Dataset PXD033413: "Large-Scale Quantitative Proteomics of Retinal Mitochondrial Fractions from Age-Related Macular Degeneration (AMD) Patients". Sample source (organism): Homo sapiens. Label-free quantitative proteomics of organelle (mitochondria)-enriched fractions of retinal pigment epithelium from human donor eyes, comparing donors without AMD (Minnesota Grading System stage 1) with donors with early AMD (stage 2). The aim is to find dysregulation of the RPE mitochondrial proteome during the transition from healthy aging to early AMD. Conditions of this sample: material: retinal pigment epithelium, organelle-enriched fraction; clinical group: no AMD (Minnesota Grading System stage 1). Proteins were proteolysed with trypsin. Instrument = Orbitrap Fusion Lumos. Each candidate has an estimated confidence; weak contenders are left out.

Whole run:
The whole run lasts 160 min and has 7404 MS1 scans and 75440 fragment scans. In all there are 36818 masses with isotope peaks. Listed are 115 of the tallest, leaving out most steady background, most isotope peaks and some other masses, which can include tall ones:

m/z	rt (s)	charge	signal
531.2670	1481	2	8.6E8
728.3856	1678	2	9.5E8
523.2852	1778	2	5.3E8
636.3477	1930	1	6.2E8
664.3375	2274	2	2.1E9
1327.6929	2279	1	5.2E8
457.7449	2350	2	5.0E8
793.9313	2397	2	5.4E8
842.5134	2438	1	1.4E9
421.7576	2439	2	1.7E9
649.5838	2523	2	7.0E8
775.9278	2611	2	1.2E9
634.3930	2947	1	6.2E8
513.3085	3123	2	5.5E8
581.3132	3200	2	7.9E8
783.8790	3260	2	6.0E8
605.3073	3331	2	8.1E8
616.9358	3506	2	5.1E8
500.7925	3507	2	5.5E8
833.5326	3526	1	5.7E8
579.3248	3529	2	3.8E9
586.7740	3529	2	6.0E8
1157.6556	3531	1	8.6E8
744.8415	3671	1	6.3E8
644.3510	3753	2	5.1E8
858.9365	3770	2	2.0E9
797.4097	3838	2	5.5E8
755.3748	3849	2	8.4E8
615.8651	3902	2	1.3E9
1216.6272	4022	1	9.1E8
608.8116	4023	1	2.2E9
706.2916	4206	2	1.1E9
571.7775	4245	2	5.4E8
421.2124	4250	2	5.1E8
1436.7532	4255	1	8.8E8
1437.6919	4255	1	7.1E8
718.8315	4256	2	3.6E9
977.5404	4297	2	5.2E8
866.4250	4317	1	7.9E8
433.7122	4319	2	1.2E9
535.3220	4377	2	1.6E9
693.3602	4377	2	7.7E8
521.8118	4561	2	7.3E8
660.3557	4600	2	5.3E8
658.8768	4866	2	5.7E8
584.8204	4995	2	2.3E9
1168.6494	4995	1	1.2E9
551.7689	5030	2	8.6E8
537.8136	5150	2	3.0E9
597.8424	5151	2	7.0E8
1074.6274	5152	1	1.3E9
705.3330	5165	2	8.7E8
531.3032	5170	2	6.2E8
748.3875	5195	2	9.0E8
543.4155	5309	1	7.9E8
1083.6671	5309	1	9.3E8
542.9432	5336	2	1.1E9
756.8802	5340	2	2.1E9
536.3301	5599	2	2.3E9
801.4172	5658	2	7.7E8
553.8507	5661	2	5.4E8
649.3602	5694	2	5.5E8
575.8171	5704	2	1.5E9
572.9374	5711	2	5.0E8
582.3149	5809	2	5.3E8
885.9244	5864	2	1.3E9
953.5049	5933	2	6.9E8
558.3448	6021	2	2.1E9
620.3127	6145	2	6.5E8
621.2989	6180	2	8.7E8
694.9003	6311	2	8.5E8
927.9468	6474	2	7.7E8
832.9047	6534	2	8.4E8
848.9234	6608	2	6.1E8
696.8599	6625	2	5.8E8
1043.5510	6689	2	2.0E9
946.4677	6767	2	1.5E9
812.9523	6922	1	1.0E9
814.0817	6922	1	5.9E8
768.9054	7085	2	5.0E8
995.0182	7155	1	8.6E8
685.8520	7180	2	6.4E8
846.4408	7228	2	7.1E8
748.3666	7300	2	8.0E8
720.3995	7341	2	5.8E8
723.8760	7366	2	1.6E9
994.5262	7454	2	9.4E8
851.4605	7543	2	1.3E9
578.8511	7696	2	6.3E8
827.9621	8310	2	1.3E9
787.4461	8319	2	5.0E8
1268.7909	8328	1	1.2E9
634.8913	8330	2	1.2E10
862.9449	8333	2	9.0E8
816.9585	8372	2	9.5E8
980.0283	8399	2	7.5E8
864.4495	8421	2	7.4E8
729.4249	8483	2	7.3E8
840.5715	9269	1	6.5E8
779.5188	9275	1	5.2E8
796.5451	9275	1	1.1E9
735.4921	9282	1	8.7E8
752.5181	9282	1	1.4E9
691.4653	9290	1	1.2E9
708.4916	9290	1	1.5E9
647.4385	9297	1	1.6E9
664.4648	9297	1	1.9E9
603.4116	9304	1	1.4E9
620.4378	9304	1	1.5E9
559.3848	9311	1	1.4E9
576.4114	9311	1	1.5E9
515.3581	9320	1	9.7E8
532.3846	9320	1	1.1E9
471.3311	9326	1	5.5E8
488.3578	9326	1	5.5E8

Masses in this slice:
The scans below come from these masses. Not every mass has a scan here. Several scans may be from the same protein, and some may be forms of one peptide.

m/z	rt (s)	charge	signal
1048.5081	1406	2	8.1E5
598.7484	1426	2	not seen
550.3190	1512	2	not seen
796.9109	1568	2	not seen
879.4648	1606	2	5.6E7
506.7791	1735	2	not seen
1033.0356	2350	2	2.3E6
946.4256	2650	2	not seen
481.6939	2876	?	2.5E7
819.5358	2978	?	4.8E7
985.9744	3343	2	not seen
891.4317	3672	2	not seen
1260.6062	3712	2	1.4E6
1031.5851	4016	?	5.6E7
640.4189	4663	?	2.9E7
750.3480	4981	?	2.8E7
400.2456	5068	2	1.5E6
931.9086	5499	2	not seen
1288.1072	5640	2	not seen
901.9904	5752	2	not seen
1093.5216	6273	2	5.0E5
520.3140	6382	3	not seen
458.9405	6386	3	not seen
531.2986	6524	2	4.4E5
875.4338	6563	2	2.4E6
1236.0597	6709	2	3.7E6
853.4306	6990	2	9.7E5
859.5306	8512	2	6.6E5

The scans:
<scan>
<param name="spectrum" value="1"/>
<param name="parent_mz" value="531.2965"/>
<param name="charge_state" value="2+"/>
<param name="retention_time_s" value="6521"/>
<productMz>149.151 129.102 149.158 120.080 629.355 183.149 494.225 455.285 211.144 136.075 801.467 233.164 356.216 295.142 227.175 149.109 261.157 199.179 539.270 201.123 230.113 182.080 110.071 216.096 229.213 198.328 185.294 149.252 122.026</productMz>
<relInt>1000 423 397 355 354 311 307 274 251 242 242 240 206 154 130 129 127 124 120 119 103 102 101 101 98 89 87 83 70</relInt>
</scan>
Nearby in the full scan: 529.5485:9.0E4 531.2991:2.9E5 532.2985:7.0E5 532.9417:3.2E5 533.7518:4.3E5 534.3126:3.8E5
Peak annotations:
ion	m/z
y1	182.080
y4	494.225
b2	227.175
b3	356.216
b4	455.285
a2	199.179
Imm-Y	136.075
Leading candidate: LLEVIPSQY
Reliability: 99%
Not ruled out: nothing close
Protein: Peroxisomal bifunctional enzyme (EHHADH, Q08426)

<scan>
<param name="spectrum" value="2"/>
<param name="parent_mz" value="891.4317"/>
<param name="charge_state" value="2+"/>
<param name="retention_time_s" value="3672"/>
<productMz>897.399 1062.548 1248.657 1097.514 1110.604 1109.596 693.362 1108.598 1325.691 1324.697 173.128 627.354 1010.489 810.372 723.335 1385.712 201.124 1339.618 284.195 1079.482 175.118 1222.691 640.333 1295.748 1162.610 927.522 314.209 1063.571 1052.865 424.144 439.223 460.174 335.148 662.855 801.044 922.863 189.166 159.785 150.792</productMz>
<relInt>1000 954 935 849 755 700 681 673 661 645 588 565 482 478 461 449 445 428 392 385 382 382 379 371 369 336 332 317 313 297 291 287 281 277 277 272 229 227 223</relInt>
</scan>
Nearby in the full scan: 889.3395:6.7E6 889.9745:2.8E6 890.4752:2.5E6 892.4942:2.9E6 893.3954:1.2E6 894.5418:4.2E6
Peak annotations:
ion	m/z
y6	723.335
y7	810.372
y8	897.399
y9	1010.489
y10	1097.514
y12	1339.618
b2	201.124
b3	314.209
a2	173.128
Leading candidate: SLLENQSLSSSC[Carbamidomethyl]ESLK
Reliability: 99%
Not ruled out: nothing close
Protein: Golgin subfamily B member 1 (GOLGB1, Q14789)

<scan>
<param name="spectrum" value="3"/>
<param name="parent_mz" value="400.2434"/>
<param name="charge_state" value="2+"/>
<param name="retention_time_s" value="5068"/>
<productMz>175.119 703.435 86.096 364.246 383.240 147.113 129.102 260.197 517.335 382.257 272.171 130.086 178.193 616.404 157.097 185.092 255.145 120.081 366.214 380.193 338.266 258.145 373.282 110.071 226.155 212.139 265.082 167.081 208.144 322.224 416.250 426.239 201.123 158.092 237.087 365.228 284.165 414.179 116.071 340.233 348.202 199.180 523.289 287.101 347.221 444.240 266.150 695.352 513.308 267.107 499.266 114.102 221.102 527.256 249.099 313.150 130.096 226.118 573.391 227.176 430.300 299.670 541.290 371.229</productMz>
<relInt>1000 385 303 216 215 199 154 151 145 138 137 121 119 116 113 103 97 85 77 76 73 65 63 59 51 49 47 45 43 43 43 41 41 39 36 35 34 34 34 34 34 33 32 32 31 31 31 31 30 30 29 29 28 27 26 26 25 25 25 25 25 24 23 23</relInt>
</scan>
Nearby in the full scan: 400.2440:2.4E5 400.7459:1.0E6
Peak annotations: no assignments
Leading candidate: no reliable match

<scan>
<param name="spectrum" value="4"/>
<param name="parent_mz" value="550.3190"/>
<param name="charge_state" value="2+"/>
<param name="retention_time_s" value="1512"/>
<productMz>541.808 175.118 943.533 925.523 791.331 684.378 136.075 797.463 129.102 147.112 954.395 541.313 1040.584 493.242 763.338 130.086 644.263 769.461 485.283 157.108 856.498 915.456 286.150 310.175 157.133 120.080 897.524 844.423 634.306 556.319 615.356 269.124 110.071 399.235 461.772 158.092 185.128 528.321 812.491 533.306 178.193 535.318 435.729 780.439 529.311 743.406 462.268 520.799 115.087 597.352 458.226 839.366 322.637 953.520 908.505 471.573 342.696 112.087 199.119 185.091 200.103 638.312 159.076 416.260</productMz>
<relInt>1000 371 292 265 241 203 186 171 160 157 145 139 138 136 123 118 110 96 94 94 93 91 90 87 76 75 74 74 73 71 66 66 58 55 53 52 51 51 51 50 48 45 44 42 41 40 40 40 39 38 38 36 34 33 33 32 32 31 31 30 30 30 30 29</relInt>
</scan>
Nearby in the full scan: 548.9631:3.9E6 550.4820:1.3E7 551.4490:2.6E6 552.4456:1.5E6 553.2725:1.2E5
Peak annotations:
ion	m/z
y1	175.118
y3	416.260
y5	615.356
y7	856.498
y8	943.533
b4	485.283
b5	556.319
b6	684.378
b6^2	342.696
b7	797.463
b7^2	399.235
b8	925.523
y1-H2O	157.108
y1-NH3	158.092
y2-NH3	286.150
b7-NH3	780.439
a5	528.321
a8	897.524
p-H2O^2	541.313
p-NH3^2	541.808
int. QA	200.103
Imm-R-NH3	112.087
Leading candidate: RSLQAQLQR
Reliability: 99%
Not ruled out: nothing close
Protein: Phosphatidylinositol-3-phosphatase SAC1 (SACM1L, Q9NTJ5)

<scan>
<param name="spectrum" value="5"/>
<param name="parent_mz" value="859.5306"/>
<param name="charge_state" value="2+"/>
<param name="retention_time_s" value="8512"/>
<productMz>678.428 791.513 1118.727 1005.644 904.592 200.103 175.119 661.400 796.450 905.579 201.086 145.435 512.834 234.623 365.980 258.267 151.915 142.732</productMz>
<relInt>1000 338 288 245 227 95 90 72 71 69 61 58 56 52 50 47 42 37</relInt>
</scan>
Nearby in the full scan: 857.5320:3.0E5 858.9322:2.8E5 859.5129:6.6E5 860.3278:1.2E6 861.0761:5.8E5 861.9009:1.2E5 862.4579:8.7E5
Peak annotations:
ion	m/z
y1	175.119
y6	678.428
y7	791.513
y8	904.592
y9	1005.644
y10	1118.727
b2	200.103
y6-NH3	661.400
b8-H2O	796.450
Leading candidate: AQVSTLLTLLPPPVLR
Reliability: 90%
Not ruled out: nothing close
Protein: Trafficking protein particle complex subunit 14 (TRAPPC14, Q8WVR3)

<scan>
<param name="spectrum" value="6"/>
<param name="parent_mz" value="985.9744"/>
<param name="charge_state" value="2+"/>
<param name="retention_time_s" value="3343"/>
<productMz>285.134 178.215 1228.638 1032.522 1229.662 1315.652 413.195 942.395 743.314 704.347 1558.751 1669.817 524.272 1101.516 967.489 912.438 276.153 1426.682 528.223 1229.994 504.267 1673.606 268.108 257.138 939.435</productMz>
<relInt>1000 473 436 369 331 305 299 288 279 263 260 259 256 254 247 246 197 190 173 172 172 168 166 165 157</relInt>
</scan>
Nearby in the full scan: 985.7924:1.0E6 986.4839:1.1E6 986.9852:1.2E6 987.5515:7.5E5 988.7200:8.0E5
Peak annotations:
ion	m/z
y2	276.153
y4	504.267
y6	704.347
y10	1032.522
y12	1228.638
y13	1315.652
y15	1558.751
y17^2	912.438
b2	285.134
b3	413.195
b4	528.223
b6	743.314
b8	939.435
y14-NH3	1426.682
y16-NH3	1669.817
a2	257.138
Leading candidate: FHQDQSPVGGLTAEDIEK
Reliability: 99%
Not ruled out: nothing close
Protein: Atypical kinase COQ8A, mitochondrial (COQ8A, Q8NI60)

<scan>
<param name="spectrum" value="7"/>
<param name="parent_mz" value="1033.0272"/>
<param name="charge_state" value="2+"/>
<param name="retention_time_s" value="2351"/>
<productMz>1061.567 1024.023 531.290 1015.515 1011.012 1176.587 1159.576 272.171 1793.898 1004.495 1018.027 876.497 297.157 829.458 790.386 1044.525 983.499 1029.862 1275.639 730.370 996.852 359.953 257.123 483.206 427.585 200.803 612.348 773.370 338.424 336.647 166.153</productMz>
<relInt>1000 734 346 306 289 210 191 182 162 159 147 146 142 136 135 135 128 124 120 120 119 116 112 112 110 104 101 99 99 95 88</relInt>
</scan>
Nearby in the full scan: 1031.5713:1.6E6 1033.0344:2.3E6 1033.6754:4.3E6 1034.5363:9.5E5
Peak annotations:
ion	m/z
y2	272.171
y10	1061.567
y10^2	531.290
y11	1176.587
y19^2	983.499
b8	790.386
b10	1004.495
b18	1793.898
y10-NH3	1044.525
y11-NH3	1159.576
b3-H2O	297.157
b8-NH3	773.370
p-H2O^2	1024.023
Leading candidate: VSQSTSSLVDTSVSATSRPR
Reliability: 90%
Not ruled out: nothing close
Protein: Patatin-like phospholipase domain-containing protein 6 (PNPLA6, Q8IY17)

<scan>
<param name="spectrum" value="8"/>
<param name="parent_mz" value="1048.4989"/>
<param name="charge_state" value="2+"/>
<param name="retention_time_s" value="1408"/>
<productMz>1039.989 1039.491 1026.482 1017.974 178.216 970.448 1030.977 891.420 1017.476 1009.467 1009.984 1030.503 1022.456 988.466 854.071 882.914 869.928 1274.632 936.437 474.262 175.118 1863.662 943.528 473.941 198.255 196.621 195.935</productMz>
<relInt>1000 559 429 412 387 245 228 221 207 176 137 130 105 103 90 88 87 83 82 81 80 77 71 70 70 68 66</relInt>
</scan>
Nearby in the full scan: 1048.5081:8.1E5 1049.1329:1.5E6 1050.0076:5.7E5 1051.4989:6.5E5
Peak annotations: no assignments
Leading candidate: unknown

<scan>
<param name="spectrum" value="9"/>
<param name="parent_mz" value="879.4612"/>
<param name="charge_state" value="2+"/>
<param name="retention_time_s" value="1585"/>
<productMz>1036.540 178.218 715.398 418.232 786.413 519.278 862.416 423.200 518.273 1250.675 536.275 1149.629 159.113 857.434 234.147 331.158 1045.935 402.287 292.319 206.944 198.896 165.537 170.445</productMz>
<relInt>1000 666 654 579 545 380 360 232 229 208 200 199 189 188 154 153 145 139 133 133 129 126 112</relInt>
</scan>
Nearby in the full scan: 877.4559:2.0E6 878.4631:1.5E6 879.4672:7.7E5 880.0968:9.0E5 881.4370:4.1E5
Peak annotations:
ion	m/z
y2	234.147
y4	418.232
y5	519.278
y7	715.398
y10	1036.540
y11	1149.629
y12	1250.675
y15^2	786.413
a2	159.113
int. PSHT	423.200
int. PSHPV	518.273
Leading candidate: SVPSHTLPSHPVTPSSK
Reliability: 99%
Not ruled out: nothing close
Protein: Rho guanine nucleotide exchange factor 7 (ARHGEF7, Q14155)

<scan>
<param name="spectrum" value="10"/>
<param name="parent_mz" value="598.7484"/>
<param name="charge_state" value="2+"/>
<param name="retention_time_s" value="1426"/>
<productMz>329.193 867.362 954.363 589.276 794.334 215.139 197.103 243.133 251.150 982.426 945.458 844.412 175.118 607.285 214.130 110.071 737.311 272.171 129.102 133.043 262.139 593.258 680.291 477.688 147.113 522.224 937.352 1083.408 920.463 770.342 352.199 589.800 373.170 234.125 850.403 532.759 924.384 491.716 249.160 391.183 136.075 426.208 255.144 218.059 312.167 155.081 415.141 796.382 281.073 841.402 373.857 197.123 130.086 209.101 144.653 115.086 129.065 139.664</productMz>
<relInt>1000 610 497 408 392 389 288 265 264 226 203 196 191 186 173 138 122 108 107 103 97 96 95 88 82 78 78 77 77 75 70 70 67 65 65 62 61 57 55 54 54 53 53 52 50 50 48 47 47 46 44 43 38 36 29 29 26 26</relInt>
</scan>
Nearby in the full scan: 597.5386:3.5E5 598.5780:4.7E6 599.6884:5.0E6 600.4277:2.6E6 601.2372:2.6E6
Peak annotations:
ion	m/z
y1	147.113
y2	262.139
y3	391.183
y4	522.224
y5	593.258
y6	680.291
y7	737.311
y8	794.334
y9	954.363
y9^2	477.688
y10	1083.408
b2	243.133
y1-H2O	129.102
y1-NH3	130.086
y3-H2O	373.170
a2	215.139
Imm-C(cam)	133.043
Leading candidate: LEC[Carbamidomethyl]GGSAMEDK
Reliability: 99%
Not ruled out: nothing close
Protein: Retinaldehyde dehydrogenase 3 (ALDH1A3, P47895)

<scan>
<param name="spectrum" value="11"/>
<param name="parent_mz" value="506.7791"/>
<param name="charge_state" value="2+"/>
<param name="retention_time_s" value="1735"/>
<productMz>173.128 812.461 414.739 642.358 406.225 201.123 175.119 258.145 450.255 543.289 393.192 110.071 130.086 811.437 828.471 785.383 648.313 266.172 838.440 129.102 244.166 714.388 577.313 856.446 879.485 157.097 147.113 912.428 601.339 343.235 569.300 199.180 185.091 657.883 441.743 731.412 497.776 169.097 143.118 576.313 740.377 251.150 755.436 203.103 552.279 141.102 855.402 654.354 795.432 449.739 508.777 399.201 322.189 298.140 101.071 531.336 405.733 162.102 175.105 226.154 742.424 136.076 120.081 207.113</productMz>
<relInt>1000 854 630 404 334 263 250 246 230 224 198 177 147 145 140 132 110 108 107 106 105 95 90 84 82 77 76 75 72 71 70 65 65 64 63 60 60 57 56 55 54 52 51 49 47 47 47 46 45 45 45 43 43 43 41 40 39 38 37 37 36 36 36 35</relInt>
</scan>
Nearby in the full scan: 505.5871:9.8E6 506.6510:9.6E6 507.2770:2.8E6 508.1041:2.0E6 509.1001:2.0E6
Peak annotations: no assignments
Leading candidate: no peptide assigned
Part of the spectrum fits: TVGIVGNQPK/2 at m/z 506.79, with y1 147.113, b2 201.123, y2 244.166, b3 258.145, y5 543.289, y6 642.358, y7 755.436, y8 812.461

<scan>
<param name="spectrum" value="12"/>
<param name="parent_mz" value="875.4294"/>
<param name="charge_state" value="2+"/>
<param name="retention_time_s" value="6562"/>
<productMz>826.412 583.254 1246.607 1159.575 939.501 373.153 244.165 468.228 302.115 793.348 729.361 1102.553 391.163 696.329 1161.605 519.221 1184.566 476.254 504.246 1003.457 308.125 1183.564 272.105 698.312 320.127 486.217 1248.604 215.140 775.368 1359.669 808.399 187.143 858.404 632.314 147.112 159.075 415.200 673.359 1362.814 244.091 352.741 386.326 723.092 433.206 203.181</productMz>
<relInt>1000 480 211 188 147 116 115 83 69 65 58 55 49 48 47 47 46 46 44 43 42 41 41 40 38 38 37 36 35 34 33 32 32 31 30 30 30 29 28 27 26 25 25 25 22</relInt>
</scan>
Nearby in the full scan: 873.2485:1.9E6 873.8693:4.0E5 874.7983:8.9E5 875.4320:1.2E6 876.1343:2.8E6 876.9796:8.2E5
Peak annotations:
ion	m/z
y1	147.112
y2	244.165
y4	519.221
y5	632.314
y6	729.361
y7	826.412
y8	939.501
y9	1102.553
y10	1159.575
y11	1246.607
b2	159.075
b4	391.163
b5	504.246
y7-H2O	808.399
b3-H2O	272.105
b4-H2O	373.153
b8-H2O	793.348
a5	476.254
int. TL-CO	187.143
int. TL	215.140
int. SMT-H2O	302.115
int. SGY	308.125
int. SMT	320.127
int. SMTL	433.206
int. PPLC[Carbamidomethyl]	468.228
int. PPLC[Carbamidomethyl]D	583.254
Leading candidate: ASMTLSGYLPPLC[Carbamidomethyl]DPK
Reliability: 99%
Not ruled out: nothing close
Protein: Patatin-like phospholipase domain-containing protein 6 (PNPLA6, Q8IY17)

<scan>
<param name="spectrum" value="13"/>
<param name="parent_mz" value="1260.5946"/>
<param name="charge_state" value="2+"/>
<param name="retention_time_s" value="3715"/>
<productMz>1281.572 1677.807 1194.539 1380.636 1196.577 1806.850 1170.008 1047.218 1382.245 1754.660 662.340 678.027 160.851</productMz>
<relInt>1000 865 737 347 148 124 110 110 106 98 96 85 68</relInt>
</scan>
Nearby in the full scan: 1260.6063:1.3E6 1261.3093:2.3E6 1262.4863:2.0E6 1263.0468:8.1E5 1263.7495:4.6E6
Peak annotations:
ion	m/z
y6	662.340
y11	1194.539
y12	1281.572
y13	1380.636
y16	1677.807
y17	1806.850
Leading candidate: LTGQQGEEPSLVSPSTSC[Carbamidomethyl]GSLTER
Reliability: 90%
Not ruled out: nothing close
Protein: A-kinase anchor protein 9 (AKAP9, Q99996)

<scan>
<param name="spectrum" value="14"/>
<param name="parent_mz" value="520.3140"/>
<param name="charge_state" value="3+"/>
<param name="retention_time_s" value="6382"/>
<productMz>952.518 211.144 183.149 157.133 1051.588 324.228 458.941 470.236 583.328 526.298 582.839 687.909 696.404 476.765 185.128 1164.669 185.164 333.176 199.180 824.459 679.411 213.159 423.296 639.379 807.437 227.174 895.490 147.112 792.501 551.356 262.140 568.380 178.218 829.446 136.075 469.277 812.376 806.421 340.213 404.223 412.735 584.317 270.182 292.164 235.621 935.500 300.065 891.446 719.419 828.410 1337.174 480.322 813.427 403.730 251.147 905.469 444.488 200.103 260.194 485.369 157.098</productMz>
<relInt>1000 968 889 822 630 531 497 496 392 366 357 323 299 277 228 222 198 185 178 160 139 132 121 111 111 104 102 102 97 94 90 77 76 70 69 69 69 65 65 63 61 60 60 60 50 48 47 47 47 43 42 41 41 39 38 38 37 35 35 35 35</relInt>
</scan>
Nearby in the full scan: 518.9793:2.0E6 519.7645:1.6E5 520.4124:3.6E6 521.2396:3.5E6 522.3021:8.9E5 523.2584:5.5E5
Peak annotations:
ion	m/z
y1	147.112
y2	262.140
y3	333.176
y4	470.236
y4^2	235.621
y5^2	292.164
y6	696.404
y7	824.459
y7^2	412.735
y8	895.490
y9	952.518
y9^2	476.765
y10	1051.588
y10^2	526.298
y11	1164.669
y11^2	582.839
y12^2	639.379
y13^2	687.909
y13^3	458.941
b2	185.128
y7-NH3	807.437
y7-H2O^2	403.730
y7-NH3^2	404.223
y9-NH3	935.500
a2	157.133
int. VG	157.098
int. LP-CO	183.149
int. IV-CO	185.164
int. LI-CO	199.180
int. AQ	200.103
int. LP	211.144
int. IV	213.159
int. LI	227.174
int. IVG	270.182
int. LPL	324.228
int. PLIV	423.296
int. PLIVGA	551.356
Leading candidate: ALPLIVGAQLIHADK
Reliability: 99%
Not ruled out: nothing close
Protein: Heterochromatin protein 1-binding protein 3 (HP1BP3, Q5SSJ5)

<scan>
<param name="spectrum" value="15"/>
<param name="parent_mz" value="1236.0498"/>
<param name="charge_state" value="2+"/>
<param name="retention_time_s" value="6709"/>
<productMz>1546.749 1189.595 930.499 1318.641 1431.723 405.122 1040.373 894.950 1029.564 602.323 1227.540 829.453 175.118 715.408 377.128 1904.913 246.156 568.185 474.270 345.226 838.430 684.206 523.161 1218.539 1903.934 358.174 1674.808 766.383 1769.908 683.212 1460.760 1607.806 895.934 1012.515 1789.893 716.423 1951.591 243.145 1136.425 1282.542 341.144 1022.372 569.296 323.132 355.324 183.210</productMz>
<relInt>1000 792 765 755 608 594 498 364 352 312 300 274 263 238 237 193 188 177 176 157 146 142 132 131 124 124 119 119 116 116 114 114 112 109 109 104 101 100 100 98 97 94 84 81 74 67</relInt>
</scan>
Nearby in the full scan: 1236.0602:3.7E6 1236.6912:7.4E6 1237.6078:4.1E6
Peak annotations:
ion	m/z
y1	175.118
y2	246.156
y3	345.226
y4	474.270
y5	602.323
y6	715.408
y7	829.453
y8	930.499
y9	1029.564
y10	1189.595
y11	1318.641
y12	1431.723
y13	1546.749
y15^2	894.950
y16	1903.934
b3	405.122
b4	568.185
b5	683.212
b8	1040.373
b8-H2O	1022.372
b9-NH3	1136.425
a3	377.128
p-NH3^2	1227.540
int. NK	243.145
int. DNK	358.174
Leading candidate: C[Carbamidomethyl]N[Ammonia-loss]FYDNKDLEC[Carbamidomethyl]VTNLQEVAR
Reliability: 75%
Not ruled out: nothing close
Protein: Lysosomal protective protein (CTSA, P10619), if the peptide is right

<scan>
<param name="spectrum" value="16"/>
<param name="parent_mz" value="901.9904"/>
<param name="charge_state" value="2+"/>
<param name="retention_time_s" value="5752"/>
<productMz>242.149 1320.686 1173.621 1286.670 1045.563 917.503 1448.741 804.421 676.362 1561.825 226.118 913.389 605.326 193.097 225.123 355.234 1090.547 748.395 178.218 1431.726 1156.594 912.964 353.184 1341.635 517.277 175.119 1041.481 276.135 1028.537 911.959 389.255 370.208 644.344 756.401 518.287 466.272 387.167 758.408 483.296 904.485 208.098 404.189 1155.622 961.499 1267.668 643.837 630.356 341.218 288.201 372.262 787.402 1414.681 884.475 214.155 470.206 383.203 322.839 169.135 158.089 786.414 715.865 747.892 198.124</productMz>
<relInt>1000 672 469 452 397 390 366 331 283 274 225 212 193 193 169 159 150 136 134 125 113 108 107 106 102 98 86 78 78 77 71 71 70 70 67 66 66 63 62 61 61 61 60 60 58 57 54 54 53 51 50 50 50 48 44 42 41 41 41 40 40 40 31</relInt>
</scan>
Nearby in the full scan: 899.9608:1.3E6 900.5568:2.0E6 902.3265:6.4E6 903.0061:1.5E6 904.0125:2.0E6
Peak annotations:
ion	m/z
y1	175.119
y2	288.201
y3	389.255
y4	518.287
y5	605.326
y6	676.362
y7	804.421
y8	917.503
y9	1045.563
y10	1173.621
y11	1320.686
y12	1448.741
y13	1561.825
b2	242.149
b3	355.234
b4	483.296
b5	630.356
b6	758.408
y1-NH3	158.089
y7-H2O	786.414
y7-NH3	787.402
y9-NH3	1028.537
y10-H2O	1155.622
y10-NH3	1156.594
y12-NH3	1431.726
y12-H2O^2	715.865
b2-NH3	225.123
b4-NH3	466.272
b11-H2O	1267.668
a2	214.155
int. QF	276.135
int. QIQ	370.208
int. QFQ	404.189
int. QIQF	517.277
Leading candidate: LQIQFQQLQASETLR
Reliability: 99%
Not ruled out: nothing close
Protein: A-kinase anchor protein 9 (AKAP9, Q99996)
Probably co-isolated: EYPQPVGEGVPSLEFR/2 at m/z 902.45, with y6 748.395, y8 904.485, y10 1090.547, y12 1286.670

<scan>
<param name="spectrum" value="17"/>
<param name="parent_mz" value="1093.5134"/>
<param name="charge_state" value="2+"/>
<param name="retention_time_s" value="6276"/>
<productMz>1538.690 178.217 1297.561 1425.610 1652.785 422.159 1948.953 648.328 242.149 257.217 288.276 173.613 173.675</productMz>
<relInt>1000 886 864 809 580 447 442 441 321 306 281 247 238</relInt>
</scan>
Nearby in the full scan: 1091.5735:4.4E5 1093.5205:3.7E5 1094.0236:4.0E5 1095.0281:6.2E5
Peak annotations:
ion	m/z
y11	1297.561
y12	1425.610
y13	1538.690
b3	422.159
b5	648.328
int. LQ	242.149
Leading candidate: EYEILLQSYENVSNEAER
Reliability: 60%
Not ruled out: nothing close
Protein: Golgin subfamily B member 1 (GOLGB1, Q14789), if the peptide is right

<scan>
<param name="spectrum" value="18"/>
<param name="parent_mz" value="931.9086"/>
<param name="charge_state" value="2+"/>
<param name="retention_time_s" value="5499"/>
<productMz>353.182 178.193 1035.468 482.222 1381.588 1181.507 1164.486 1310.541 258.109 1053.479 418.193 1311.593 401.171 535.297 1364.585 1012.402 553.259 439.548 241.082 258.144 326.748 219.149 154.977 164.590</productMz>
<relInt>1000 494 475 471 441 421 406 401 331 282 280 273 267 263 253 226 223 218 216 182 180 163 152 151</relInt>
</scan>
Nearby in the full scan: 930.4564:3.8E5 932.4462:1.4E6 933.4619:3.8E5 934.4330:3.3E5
Peak annotations:
ion	m/z
y4	535.297
y8	1053.479
y9	1181.507
y10	1310.541
y11	1381.588
b3	353.182
b4	482.222
b5	553.259
y2-H2O	258.144
y8-H2O	1035.468
y9-NH3	1164.486
y11-NH3	1364.585
int. QE	258.109
Leading candidate: [Gln->pyro-Glu]-QLQEAEQEMEEMKEK
Reliability: 90%
Not ruled out: nothing close
Protein: Golgin subfamily B member 1 (GOLGB1, Q14789)

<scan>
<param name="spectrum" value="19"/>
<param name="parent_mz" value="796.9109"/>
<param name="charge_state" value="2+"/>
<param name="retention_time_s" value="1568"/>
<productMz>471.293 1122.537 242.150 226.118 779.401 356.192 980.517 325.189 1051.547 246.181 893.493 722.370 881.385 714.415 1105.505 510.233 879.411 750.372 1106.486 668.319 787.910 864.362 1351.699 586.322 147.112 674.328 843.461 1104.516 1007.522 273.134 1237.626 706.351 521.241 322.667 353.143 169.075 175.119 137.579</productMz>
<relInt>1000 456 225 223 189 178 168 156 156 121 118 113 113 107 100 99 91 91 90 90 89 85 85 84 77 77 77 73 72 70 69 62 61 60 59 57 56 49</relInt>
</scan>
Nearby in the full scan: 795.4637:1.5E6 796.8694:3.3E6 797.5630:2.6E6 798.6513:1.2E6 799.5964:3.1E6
Peak annotations:
ion	m/z
y1	147.112
y2	246.181
y4	471.293
y5	586.322
y6	714.415
y7	843.461
y8	980.517
y9	1051.547
y10	1237.626
y11	1351.699
b2	242.150
b3	356.192
b6	750.372
b7	879.411
b8	1007.522
b9	1122.537
b11^2	674.328
b9-H2O	1104.516
b9-NH3	1105.505
a6	722.370
p-H2O^2	787.910
int. PQ	226.118
int. PQV	325.189
int. HEKD	510.233
Leading candidate: LQNWAHEKDPQVK
Reliability: 99%
Not ruled out: nothing close
Protein: Vacuolar protein sorting-associated protein 11 homolog (VPS11, Q9H270)

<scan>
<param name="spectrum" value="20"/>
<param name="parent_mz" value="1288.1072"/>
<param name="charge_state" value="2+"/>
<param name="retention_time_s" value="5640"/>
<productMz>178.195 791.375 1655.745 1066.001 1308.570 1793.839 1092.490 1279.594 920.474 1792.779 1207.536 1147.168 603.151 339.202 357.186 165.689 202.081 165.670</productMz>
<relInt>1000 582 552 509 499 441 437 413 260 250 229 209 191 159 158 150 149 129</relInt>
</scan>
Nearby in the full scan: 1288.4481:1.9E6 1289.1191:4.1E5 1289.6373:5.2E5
Peak annotations:
ion	m/z
y6	791.375
y9	1092.490
y10	1207.536
y11	1308.570
y14	1655.745
y18^2	1066.001
b9	920.474
p-NH3^2	1279.594
int. PIQ	339.202
Leading candidate: GAQSTPIQHSFLTDVSDVQEMER
Reliability: 90%
Not ruled out: nothing close
Protein: Coiled-coil domain-containing protein 28A (CCDC28A, Q8IWP9)

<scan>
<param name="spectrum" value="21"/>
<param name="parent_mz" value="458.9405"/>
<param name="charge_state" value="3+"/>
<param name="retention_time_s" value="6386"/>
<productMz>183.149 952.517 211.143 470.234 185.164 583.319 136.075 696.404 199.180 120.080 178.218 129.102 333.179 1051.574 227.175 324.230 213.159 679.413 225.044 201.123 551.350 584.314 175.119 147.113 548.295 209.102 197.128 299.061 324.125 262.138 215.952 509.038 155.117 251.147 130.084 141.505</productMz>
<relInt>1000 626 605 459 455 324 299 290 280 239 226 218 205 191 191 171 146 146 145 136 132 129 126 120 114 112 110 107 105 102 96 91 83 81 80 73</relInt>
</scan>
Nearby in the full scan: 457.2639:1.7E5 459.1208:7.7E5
Compared with scan 14, the neutral mass is about 184.12 Da lighter. The peaks in common include that scan's y1, y2, y3, y4, y6, y9 and y10.
Peak annotations:
ion	m/z
y1	147.113
y2	262.138
y3	333.179
y4	470.234
y5	583.319
y6	696.404
y9	952.517
y10	1051.574
b2	211.143
b3	324.230
b6	551.350
b7	679.413
y1-H2O	129.102
y1-NH3	130.084
a2	183.149
int. IV-CO	185.164
int. LI-CO	199.180
int. HA	209.102
int. IV	213.159
int. LI	227.175
int. IH	251.147
Leading candidate: PLIVGAQLIHADK
Reliability: 99%
Not ruled out: nothing close
Protein: Heterochromatin protein 1-binding protein 3 (HP1BP3, Q5SSJ5)

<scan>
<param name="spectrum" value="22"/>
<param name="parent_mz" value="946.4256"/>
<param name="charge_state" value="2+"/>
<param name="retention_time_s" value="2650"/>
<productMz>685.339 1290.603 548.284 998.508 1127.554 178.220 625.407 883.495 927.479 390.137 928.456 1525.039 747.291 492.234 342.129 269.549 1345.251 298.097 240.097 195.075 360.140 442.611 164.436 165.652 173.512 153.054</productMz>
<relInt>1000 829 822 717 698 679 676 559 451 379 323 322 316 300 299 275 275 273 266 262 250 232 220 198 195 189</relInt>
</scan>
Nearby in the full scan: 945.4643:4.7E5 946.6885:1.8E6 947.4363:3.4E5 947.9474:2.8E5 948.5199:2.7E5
Peak annotations:
ion	m/z
y4	548.284
y5	685.339
y7	927.479
y8	998.508
y9	1127.554
y10	1290.603
b3	360.140
b3-H2O	342.129
b6-H2O	747.291
int. HC[Carbamidomethyl]	298.097
Leading candidate: ETEQNYEAEIHC[Carbamidomethyl]LQK
Reliability: 99%
Not ruled out: nothing close
Protein: A-kinase anchor protein 9 (AKAP9, Q99996)

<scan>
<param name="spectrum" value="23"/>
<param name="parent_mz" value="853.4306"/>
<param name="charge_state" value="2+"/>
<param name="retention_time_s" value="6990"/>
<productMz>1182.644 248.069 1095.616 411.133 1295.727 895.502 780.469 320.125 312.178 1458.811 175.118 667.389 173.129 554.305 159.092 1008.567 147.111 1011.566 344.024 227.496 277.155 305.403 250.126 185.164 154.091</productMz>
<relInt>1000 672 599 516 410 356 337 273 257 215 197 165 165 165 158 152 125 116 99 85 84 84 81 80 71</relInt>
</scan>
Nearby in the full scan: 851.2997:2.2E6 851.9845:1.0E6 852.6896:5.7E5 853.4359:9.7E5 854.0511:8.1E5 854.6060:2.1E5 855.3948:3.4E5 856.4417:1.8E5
Peak annotations:
ion	m/z
y1	175.118
y2	312.178
y4	554.305
y5	667.389
y6	780.469
y7	895.502
y8	1008.567
y9	1095.616
y10	1182.644
y11	1295.727
y12	1458.811
b2	248.069
b3	411.133
int. YL	277.155
Leading candidate: SC[Carbamidomethyl]YLSSLDLLLEHR
Reliability: 99%
Not ruled out: nothing close
Protein: ADP-ribose glycohydrolase MACROD1 (MACROD1, Q9BQ69)

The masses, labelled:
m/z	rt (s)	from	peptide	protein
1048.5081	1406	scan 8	no label	-
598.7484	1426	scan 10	LEC[Carbamidomethyl]GGSAMEDK	ALDH1A3
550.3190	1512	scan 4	RSLQAQLQR	SACM1L
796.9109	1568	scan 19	LQNWAHEKDPQVK	VPS11
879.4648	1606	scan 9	SVPSHTLPSHPVTPSSK	ARHGEF7
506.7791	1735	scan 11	no label	-
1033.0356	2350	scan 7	VSQSTSSLVDTSVSATSRPR	PNPLA6
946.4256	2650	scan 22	ETEQNYEAEIHC[Carbamidomethyl]LQK	AKAP9
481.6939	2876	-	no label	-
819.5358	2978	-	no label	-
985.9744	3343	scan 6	FHQDQSPVGGLTAEDIEK	COQ8A
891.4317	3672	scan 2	SLLENQSLSSSC[Carbamidomethyl]ESLK	GOLGB1
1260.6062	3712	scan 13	LTGQQGEEPSLVSPSTSC[Carbamidomethyl]GSLTER	AKAP9
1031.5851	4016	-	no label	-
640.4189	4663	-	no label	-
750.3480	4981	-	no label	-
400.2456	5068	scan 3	no label	-
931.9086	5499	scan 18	[Gln->pyro-Glu]-QLQEAEQEMEEMKEK	GOLGB1
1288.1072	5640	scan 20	GAQSTPIQHSFLTDVSDVQEMER	CCDC28A
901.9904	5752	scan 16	LQIQFQQLQASETLR	AKAP9
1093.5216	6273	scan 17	EYEILLQSYENVSNEAER (uncertain)	GOLGB1, if the peptide is right
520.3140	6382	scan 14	ALPLIVGAQLIHADK	HP1BP3
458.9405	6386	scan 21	PLIVGAQLIHADK	HP1BP3
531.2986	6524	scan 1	LLEVIPSQY	EHHADH
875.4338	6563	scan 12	ASMTLSGYLPPLC[Carbamidomethyl]DPK	PNPLA6
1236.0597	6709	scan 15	C[Carbamidomethyl]N[Ammonia-loss]FYDNKDLEC[Carbamidomethyl]VTNLQEVAR (uncertain)	CTSA, if the peptide is right
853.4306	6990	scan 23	SC[Carbamidomethyl]YLSSLDLLLEHR	MACROD1
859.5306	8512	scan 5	AQVSTLLTLLPPPVLR	TRAPPC14

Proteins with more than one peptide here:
- Scans 2 and 18: 2 peptides of Golgin subfamily B member 1 (GOLGB1, Q14789). These scans cover residues 1558-1573 and 1663-1677 of its 3259 residues. Scan 17 may belong here too.
- Scans 7 and 12: 2 peptides of Patatin-like phospholipase domain-containing protein 6 (PNPLA6, Q8IY17). These scans cover residues 115-134 and 1112-1127 of its 1375 residues.
- Scans 13, 16 and 22: 3 peptides of A-kinase anchor protein 9 (AKAP9, Q99996). These scans cover residues 238-252, 1356-1370 and 3564-3587 of its 3907 residues.
- Scans 14 and 21: 2 peptides of Heterochromatin protein 1-binding protein 3 (HP1BP3, Q5SSJ5). These scans cover residues 15-29 of its 553 residues.